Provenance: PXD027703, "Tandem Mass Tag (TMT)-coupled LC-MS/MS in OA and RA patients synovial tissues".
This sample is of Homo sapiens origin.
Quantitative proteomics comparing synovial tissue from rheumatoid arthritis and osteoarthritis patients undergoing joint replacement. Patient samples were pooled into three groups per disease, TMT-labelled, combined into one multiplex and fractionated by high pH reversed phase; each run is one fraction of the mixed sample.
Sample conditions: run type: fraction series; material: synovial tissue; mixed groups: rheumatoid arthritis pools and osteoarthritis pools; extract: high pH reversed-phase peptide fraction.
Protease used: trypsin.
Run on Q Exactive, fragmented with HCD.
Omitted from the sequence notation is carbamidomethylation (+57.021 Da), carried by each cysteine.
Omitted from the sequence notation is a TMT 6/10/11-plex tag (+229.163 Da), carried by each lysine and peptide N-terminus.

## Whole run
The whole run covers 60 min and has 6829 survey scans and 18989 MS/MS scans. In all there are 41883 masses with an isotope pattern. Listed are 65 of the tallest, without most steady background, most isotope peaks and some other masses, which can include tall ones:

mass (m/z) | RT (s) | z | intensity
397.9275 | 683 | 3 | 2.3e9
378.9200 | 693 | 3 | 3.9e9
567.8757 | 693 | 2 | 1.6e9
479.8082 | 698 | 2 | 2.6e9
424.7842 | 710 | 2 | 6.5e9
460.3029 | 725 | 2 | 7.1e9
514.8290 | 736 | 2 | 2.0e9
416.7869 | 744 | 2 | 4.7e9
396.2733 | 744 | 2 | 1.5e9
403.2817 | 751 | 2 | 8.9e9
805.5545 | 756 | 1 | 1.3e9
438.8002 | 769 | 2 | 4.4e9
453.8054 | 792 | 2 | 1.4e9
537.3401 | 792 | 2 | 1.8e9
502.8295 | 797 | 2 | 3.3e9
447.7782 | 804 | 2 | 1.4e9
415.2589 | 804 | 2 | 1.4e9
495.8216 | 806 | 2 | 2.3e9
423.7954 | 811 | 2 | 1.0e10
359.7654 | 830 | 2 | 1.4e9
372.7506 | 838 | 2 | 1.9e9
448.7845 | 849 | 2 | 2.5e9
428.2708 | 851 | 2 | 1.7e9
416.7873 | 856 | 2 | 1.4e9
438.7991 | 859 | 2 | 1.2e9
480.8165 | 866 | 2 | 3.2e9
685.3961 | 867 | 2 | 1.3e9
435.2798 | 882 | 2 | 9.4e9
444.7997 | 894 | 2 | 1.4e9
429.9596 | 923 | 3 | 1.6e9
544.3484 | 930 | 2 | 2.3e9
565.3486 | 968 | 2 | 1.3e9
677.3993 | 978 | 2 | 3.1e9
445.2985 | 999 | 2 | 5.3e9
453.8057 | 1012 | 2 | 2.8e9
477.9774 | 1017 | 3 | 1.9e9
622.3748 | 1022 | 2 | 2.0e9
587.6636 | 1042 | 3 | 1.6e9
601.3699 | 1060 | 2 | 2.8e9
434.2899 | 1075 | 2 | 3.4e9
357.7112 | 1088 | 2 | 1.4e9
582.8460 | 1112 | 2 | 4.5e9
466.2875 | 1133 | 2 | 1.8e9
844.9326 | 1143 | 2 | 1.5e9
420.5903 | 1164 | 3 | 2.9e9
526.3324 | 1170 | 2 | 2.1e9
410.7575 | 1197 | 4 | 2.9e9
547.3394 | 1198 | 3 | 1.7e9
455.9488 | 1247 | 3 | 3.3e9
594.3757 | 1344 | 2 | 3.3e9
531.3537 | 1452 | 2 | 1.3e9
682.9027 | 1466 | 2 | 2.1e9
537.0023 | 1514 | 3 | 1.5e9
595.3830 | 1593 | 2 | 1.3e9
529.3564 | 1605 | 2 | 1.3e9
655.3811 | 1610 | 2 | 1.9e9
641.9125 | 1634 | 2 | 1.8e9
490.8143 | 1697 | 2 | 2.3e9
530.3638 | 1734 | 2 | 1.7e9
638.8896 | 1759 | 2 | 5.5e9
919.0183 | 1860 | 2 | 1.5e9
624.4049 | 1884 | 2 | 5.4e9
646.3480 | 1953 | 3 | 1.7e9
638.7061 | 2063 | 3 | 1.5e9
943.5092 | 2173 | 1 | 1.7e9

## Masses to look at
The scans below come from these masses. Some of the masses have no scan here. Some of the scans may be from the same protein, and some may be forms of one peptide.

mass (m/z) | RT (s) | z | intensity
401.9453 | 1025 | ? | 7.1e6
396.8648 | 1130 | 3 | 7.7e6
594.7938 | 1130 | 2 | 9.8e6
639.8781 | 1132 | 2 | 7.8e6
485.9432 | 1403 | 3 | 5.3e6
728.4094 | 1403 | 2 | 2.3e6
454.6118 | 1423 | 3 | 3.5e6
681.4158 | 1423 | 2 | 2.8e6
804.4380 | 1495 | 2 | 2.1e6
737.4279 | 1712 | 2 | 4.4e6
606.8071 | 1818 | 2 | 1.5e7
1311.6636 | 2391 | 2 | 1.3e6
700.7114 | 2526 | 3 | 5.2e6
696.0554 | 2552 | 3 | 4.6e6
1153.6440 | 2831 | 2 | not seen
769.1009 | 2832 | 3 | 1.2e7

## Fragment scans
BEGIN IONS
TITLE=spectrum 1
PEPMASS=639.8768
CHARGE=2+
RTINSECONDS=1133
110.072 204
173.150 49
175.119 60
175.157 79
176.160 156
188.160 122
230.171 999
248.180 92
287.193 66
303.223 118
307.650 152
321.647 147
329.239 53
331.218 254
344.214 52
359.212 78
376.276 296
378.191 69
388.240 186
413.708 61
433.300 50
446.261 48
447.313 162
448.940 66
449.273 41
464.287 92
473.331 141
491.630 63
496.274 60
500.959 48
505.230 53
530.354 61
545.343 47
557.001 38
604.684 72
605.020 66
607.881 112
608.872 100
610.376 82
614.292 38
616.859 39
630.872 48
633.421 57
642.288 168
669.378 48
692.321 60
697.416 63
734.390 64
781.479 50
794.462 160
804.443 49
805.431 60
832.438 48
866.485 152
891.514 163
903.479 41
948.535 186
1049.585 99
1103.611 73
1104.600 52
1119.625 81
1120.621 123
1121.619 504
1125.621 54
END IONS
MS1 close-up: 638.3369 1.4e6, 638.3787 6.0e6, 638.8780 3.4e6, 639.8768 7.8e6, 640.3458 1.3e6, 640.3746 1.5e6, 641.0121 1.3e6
Top hit: TGPPSYAK
Confidence in the match: near certain
Close rivals: none
Identified fragments: y1 (376.28), y2 (447.31), y3 (610.38), y4 (697.42), y5 (794.46), y6 (891.51), y6++ (446.26), y7 (948.54), b1 (331.22), b2 (388.24), b5 (669.38), b6 (832.44), b7 (903.48), a1 (303.22), a6 (804.44), p-H2O++ (630.87), tag ion (230.17)

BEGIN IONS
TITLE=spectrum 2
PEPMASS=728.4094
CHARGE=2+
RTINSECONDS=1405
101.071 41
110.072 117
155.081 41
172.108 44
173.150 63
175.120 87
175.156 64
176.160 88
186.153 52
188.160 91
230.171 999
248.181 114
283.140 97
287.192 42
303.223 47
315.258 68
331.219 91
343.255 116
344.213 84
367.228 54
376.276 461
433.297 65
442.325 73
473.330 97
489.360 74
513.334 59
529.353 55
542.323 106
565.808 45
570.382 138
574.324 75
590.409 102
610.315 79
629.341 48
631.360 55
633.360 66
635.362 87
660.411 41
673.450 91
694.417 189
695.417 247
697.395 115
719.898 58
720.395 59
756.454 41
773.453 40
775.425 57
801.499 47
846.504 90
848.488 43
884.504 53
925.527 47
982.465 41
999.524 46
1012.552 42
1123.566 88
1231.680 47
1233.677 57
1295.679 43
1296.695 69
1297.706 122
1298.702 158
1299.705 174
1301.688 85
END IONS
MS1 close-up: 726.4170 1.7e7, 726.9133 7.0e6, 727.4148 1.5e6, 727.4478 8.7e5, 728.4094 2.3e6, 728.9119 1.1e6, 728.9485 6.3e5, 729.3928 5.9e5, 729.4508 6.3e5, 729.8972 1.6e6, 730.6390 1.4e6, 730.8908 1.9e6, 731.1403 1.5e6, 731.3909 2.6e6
Top hit: INDGQWHK
Confidence in the match: very likely
Close rivals: none
Identified fragments: y1 (376.28), y2 (513.33), y5 (884.50), y6 (999.52), b1 (343.26), b4 (629.34), a1 (315.26), p-NH3++ (719.90), imm Q (101.07), imm H (110.07), tag ion (230.17), p-NH3++ isotope (720.40)

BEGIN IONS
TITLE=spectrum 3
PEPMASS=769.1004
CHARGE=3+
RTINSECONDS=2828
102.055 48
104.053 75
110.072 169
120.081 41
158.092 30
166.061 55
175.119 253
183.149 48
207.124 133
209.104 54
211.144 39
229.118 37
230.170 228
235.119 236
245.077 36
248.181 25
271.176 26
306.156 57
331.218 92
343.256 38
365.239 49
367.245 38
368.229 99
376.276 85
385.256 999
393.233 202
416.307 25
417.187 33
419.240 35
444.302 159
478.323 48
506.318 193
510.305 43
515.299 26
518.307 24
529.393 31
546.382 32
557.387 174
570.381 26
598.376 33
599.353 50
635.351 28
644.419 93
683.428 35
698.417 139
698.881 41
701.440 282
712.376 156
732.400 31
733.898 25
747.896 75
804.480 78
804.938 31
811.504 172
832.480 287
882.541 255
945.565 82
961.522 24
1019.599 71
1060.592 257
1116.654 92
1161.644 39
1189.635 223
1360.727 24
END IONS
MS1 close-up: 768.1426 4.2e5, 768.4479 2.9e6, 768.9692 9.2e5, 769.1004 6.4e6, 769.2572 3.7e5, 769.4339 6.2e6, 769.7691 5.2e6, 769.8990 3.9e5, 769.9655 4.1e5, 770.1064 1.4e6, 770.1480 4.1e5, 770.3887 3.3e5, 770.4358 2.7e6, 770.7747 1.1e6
Top hit: TLISGMIDEPHAIVVDPLR
Confidence in the match: near certain
Close rivals: none
Identified fragments: y1 (175.12), y3 (385.26), y5 (599.35), y6 (698.42), y7 (811.50), y8 (882.54), y9 (1019.60), y9++ (510.31), y10 (1116.65), y12 (1360.73), b1 (331.22), b2 (444.30), b3 (557.39), b4 (644.42), b5 (701.44), b6 (832.48), b7 (945.57), b8 (1060.59), b9 (1189.64), b11++ (712.38), b12++ (747.90), y1-NH3 (158.09), y2-NH3 (271.18), y3-H2O (367.25), y3-NH3 (368.23), b5-H2O (683.43), a2 (416.31), a3 (529.39), a9 (1161.64), int PL-CO (183.15), int PH-CO (207.12), int HA (209.10), int PL (211.14), int ID (229.12), int PH (235.12), int DE (245.08), int PHA (306.16), int PHAI (419.24), int PHAIV (518.31), imm E (102.06), imm M (104.05), imm H (110.07), tag ion (230.17)

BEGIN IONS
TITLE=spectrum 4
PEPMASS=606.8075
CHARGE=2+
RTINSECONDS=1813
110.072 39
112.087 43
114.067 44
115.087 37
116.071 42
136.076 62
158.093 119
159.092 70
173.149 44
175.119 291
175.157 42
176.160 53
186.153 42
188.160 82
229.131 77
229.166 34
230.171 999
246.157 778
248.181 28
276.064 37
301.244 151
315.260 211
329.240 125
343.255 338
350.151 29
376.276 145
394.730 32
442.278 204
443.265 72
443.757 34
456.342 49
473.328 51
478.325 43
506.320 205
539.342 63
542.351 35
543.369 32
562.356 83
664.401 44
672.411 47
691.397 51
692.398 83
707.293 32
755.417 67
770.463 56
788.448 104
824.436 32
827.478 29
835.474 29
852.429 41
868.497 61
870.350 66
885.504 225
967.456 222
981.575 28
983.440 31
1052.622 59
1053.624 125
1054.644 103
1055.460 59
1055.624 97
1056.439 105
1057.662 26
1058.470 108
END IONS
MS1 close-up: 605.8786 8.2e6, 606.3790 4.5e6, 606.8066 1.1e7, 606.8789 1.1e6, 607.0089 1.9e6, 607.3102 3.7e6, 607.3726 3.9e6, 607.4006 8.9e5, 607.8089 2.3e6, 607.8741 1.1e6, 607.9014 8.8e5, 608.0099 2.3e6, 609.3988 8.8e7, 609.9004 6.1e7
Top hit: LYWCDAR
Confidence in the match: near certain
Close rivals: none
Identified fragments: y1 (175.12), y2 (246.16), y5 (707.29), y6 (870.35), b1 (343.26), b2 (506.32), b3 (692.40), b4 (852.43), b5 (967.46), y1-NH3 (158.09), y2-NH3 (229.13), a1 (315.26), a2 (478.33), a3 (664.40), a4 (824.44), imm R-NH3 (112.09), imm Y (136.08), imm W (159.09), tag ion (230.17)

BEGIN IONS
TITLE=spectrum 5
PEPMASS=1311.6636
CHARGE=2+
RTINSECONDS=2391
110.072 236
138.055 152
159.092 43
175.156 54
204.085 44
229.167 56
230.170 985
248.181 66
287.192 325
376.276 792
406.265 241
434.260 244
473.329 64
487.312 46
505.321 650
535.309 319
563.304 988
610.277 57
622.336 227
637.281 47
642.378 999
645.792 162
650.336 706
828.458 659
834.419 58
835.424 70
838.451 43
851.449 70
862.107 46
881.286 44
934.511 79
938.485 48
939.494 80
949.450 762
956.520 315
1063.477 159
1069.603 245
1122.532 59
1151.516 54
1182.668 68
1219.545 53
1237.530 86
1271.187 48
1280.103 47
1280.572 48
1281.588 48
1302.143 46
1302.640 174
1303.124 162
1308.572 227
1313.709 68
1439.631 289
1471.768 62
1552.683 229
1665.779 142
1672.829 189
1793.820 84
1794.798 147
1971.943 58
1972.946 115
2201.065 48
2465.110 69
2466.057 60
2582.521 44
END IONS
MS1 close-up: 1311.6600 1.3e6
Top hit: GFESPSDNSSAMLLQWHEK as its M+1 isotope
Confidence in the match: near certain
Close rivals: none
Identified fragments: y1 (376.28), y2 (505.32), y3 (642.38), y4 (828.46), y5 (956.52), y6 (1069.60), y7 (1182.67), y8 (1313.71), y10 (1471.77), y15 (1971.94), b1 (287.19), b2 (434.26), b3 (563.30), b4 (650.34), b6 (834.42), b7 (949.45), b8 (1063.48), b10 (1237.53), b11 (1308.57), b12 (1439.63), b14 (1665.78), y2-H2O (487.31), y5-NH3 (939.49), b10-H2O (1219.55), a2 (406.27), a3 (535.31), a4 (622.34), p-H2O++ (1302.14), p-NH3++ (1302.64), imm H (110.07), imm W (159.09), tag ion (230.17), b6 isotope (835.42), y15 isotope (1972.95)

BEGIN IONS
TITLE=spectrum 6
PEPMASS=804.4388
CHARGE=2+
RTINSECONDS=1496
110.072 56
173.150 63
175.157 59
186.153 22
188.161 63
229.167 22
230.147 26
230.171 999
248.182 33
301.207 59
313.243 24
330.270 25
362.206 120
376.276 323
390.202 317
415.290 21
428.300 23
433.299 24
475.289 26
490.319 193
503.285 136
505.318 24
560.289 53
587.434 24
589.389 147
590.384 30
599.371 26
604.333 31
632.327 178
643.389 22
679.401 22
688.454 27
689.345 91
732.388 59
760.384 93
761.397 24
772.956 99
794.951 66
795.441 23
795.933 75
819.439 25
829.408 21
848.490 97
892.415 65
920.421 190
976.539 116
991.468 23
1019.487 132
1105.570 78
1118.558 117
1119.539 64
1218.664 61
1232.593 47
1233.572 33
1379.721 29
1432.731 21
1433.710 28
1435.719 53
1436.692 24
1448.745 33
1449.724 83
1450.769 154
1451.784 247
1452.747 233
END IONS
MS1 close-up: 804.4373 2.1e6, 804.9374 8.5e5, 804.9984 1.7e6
Top hit: CLEGACVVNK
Confidence in the match: near certain
Close rivals: none
Identified fragments: y1 (376.28), y2 (490.32), y3 (589.39), y4 (688.45), y5 (848.49), y7 (976.54), y8 (1105.57), y9 (1218.66), b1 (390.20), b2 (503.29), b3 (632.33), b4 (689.35), b5 (760.38), b6 (920.42), b7 (1019.49), b8 (1118.56), b9 (1232.59), a1 (362.21), a2 (475.29), a3 (604.33), a5 (732.39), p-H2O++ (795.44), p-NH3++ (795.93), tag ion (230.17)

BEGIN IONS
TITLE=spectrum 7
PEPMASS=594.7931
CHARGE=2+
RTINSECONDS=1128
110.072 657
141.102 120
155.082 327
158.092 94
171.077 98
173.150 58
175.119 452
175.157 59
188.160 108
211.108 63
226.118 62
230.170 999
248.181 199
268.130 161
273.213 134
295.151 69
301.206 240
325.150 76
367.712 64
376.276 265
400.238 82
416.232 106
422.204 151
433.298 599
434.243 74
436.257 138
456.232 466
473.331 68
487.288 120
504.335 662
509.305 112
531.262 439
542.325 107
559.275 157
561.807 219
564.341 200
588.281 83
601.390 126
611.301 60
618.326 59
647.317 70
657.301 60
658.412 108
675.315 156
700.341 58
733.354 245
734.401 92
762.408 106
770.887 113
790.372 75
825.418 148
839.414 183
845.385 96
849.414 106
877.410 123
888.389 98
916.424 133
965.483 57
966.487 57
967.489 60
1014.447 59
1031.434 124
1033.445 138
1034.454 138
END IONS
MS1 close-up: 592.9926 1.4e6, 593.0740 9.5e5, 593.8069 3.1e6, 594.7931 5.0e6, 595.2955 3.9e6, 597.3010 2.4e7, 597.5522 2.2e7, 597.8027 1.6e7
Top hit: AWMDGSHR
Confidence in the match: near certain
Close rivals: none
Identified fragments: y1 (175.12), y4 (456.23), y7 (888.39), b1 (301.21), b2 (487.29), b3 (618.33), b4 (733.35), b5 (790.37), b6 (877.41), y1-NH3 (158.09), y2-NH3 (295.15), a1 (273.21), a6 (849.41), imm H (110.07), tag ion (230.17)

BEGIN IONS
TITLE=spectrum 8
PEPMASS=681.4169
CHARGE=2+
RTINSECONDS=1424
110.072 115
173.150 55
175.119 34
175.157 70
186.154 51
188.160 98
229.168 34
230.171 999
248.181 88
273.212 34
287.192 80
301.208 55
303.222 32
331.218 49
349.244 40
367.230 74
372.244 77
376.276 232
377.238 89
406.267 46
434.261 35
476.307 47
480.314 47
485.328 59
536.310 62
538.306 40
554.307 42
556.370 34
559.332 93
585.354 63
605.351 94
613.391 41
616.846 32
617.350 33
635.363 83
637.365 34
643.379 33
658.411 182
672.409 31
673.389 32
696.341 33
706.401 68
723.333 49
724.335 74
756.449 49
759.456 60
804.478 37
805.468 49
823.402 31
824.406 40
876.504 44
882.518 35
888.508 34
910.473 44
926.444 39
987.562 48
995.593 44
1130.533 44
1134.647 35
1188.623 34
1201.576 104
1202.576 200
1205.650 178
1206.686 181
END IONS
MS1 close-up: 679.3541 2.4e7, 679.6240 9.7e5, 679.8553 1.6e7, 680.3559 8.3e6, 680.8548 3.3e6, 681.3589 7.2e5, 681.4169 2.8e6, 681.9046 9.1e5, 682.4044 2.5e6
Top hit: HLYLTEK
Confidence in the match: very likely
Close rivals: none
Identified fragments: y1 (376.28), y5 (882.52), y6 (995.59), b1 (367.23), b2 (480.31), b3 (643.38), p-H2O++ (672.41), imm H (110.07), tag ion (230.17)

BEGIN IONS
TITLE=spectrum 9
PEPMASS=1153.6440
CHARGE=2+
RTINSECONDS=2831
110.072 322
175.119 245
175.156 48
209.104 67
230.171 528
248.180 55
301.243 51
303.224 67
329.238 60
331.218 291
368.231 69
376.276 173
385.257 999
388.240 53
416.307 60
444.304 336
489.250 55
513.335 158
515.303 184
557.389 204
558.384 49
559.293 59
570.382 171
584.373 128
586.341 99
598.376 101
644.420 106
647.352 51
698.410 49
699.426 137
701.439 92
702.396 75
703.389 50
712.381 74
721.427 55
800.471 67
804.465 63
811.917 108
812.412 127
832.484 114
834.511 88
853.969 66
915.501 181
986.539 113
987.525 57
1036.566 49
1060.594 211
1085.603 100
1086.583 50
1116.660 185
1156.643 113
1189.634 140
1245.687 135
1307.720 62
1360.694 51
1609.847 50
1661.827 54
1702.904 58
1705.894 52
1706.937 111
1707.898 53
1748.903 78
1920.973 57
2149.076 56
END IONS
Top hit: TLISGMIDEPHAIVVDPLR as its M+1 isotope
Confidence in the match: near certain
Close rivals: none
Identified fragments: y1 (175.12), y3 (385.26), y6 (698.41), y10 (1116.66), y11 (1245.69), y16 (1748.90), b1 (331.22), b2 (444.30), b3 (557.39), b4 (644.42), b5 (701.44), b6 (832.48), b8 (1060.59), b9 (1189.63), b11++ (712.38), b14 (1706.94), b14++ (853.97), y3-NH3 (368.23), a1 (303.22), a2 (416.31), int HA (209.10), imm H (110.07), tag ion (230.17)

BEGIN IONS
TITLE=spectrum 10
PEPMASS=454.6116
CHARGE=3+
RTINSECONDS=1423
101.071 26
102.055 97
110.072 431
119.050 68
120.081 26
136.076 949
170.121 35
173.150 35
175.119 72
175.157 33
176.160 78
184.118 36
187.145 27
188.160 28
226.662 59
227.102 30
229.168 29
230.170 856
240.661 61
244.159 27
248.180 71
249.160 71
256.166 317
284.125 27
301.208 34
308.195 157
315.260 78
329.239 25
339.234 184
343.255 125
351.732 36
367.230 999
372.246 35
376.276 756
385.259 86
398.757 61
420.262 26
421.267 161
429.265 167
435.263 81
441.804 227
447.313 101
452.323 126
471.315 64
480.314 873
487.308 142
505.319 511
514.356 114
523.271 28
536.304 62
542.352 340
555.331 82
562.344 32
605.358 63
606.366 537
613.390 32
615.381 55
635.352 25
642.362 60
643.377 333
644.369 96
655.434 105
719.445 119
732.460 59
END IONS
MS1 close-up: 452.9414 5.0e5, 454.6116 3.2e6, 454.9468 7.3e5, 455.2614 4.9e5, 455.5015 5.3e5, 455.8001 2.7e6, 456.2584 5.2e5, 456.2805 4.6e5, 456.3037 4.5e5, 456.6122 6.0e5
The same neutral mass as scan 8, in a different charge state and at about the same time. Shared peaks include scan 8's b1, b2, b3 and y1.
Top hit: HLYLTEK
Confidence in the match: near certain
Close rivals: none
Identified fragments: y1 (376.28), y2 (505.32), y3 (606.37), y4 (719.45), b1 (367.23), b1++ (184.12), b2 (480.31), b2++ (240.66), b3 (643.38), y2-H2O (487.31), y2-H2O++ (244.16), a1 (339.23), a2 (452.32), a3 (615.38), imm E (102.06), imm H (110.07), imm Y (136.08), tag ion (230.17)

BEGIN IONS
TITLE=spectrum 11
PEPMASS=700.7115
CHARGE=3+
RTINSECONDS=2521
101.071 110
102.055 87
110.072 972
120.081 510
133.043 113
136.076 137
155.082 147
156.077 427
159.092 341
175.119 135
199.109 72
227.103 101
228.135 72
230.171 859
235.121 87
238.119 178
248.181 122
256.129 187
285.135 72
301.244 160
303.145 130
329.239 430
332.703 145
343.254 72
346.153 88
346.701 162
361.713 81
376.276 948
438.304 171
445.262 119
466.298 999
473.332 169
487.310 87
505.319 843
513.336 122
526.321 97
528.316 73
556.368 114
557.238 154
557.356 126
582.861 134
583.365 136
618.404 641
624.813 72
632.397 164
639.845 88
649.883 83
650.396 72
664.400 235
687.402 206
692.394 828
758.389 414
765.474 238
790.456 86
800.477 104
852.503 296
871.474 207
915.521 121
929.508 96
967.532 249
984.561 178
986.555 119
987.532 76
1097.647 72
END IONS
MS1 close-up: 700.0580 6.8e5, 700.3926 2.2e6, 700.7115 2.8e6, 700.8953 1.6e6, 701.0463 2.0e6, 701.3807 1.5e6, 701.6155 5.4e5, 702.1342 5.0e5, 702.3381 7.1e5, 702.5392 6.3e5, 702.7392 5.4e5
Top hit: VHPEPGTWDSFLEK
Confidence in the match: near certain
Close rivals: none
Identified fragments: y1 (376.28), y2 (505.32), y3 (618.40), y4 (765.47), y5 (852.50), y6 (967.53), b1 (329.24), b2 (466.30), b4 (692.39), b4++ (346.70), b9++ (624.81), y2-H2O (487.31), b7-H2O (929.51), a1 (301.24), a2 (438.30), a4 (664.40), int PG (155.08), int PE-CO (199.11), int PE (227.10), int HP (235.12), int PGT-H2O (238.12), int PGT (256.13), int PGTWD (557.24), imm E (102.06), imm H (110.07), imm F (120.08), imm W (159.09), tag ion (230.17)

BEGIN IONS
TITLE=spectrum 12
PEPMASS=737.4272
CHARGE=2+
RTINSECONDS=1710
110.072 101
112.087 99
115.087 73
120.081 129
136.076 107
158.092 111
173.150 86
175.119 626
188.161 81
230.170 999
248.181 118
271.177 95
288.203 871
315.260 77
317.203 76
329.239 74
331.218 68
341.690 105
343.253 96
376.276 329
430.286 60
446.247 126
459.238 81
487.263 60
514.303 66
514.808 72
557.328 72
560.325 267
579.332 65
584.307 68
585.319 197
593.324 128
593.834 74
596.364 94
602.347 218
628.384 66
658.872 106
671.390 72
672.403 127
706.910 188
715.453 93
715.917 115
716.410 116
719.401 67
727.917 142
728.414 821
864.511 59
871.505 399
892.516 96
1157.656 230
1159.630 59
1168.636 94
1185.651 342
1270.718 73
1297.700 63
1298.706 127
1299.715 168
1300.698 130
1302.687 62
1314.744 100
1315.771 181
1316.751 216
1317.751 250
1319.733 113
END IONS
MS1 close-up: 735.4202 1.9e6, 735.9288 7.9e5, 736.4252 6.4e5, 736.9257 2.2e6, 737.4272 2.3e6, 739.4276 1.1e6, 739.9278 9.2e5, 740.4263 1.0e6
Top hit: SERPPIFEIR as its M+1 isotope
Confidence in the match: near certain
Close rivals: none
Identified fragments: y1 (175.12), y2 (288.20), y7 (871.51), y8++ (514.30), b1 (317.20), b2 (446.25), b3 (602.35), b8 (1185.65), b8++ (593.32), y1-NH3 (158.09), y2-NH3 (271.18), b3-NH3 (585.32), b6-NH3 (892.52), a8 (1157.66), p-H2O++ (727.92), p-NH3++ (728.41), int PPIFE (584.31), imm R-NH3 (112.09), imm F (120.08), tag ion (230.17), y8++ isotope (514.81)

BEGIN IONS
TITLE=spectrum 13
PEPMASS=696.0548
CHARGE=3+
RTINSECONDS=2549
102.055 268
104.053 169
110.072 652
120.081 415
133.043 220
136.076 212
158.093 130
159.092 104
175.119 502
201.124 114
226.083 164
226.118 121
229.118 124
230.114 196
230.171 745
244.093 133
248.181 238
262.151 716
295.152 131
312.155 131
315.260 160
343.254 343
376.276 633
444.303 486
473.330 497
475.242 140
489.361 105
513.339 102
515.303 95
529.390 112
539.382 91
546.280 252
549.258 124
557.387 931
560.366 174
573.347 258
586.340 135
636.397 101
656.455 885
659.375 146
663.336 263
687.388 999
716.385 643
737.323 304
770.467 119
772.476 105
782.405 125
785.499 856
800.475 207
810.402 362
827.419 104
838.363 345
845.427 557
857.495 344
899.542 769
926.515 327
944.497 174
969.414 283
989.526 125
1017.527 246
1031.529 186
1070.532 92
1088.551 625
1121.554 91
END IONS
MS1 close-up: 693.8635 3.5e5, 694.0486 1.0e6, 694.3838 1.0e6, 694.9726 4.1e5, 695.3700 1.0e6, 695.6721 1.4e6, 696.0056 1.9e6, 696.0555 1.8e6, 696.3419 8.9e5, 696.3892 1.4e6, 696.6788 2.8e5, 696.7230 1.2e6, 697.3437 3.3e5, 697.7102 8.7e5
Top hit: ITIVENVGSVEGLAYHR
Confidence in the match: near certain
Close rivals: none
Identified fragments: y1 (175.12), y3 (475.24), y4 (546.28), y6 (716.39), y7 (845.43), y8 (944.50), y9 (1031.53), y10 (1088.55), b1 (343.25), b2 (444.30), b3 (557.39), b4 (656.46), b5 (785.50), b6 (899.54), y1-NH3 (158.09), y2-NH3 (295.15), y7-H2O (827.42), y10-H2O (1070.53), b3-H2O (539.38), a1 (315.26), a3 (529.39), int VE-CO (201.12), int EN-H2O (226.08), int VE (229.12), int EN (244.09), imm E (102.06), imm H (110.07), imm Y (136.08), tag ion (230.17)
Looks chimeric with: ITENIGCVMTGMTADSR, charge 3, m/z 695.67; its peaks: y2 (262.15), b3 (573.35), b4 (687.39), y7 (737.32), b5 (800.48), b6 (857.50), y9 (969.41), b7 (1017.53)

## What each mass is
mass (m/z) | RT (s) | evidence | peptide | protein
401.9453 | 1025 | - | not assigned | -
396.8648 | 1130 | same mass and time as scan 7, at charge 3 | AWMDGSHR | LRP1
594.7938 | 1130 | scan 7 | AWMDGSHR | LRP1
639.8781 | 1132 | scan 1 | TGPPSYAK | LAMA2
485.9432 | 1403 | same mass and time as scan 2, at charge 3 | INDGQWHK | LAMA2
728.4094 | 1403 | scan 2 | INDGQWHK | LAMA2
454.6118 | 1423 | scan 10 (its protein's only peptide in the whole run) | HLYLTEK | UBR4 (rests on one peptide)
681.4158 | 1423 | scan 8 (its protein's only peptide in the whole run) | HLYLTEK | UBR4 (rests on one peptide)
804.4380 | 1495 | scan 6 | CLEGACVVNK | LRP1
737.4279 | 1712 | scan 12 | SERPPIFEIR as its M+1 isotope | LRP1
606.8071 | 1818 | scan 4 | LYWCDAR | LRP1 (or a close relative)
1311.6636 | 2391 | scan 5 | GFESPSDNSSAMLLQWHEK as its M+1 isotope | ARPC5
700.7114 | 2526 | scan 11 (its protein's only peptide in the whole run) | VHPEPGTWDSFLEK | SULT1A1 (rests on one peptide)
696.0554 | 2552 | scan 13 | ITIVENVGSVEGLAYHR | LRP1
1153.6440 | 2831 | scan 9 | TLISGMIDEPHAIVVDPLR as its M+1 isotope | LRP1
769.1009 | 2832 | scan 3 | TLISGMIDEPHAIVVDPLR | LRP1

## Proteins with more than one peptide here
- Scans 1 and 2: 2 peptides of Laminin subunit alpha-2 (LAMA2, P24043). These scans cover residues 186-193 and 2842-2849 of its 3122 residues.
- Scans 3, 4, 6, 7, 9, 12 and 13: 6 peptides of Prolow-density lipoprotein receptor-related protein 1 (LRP1, Q07954). These scans cover residues 682-689, 784-793, 2066-2072, 2276-2292, 3994-4012 and 4347-4356 of its 4544 residues. 1 of the peptides could also come from a close relative.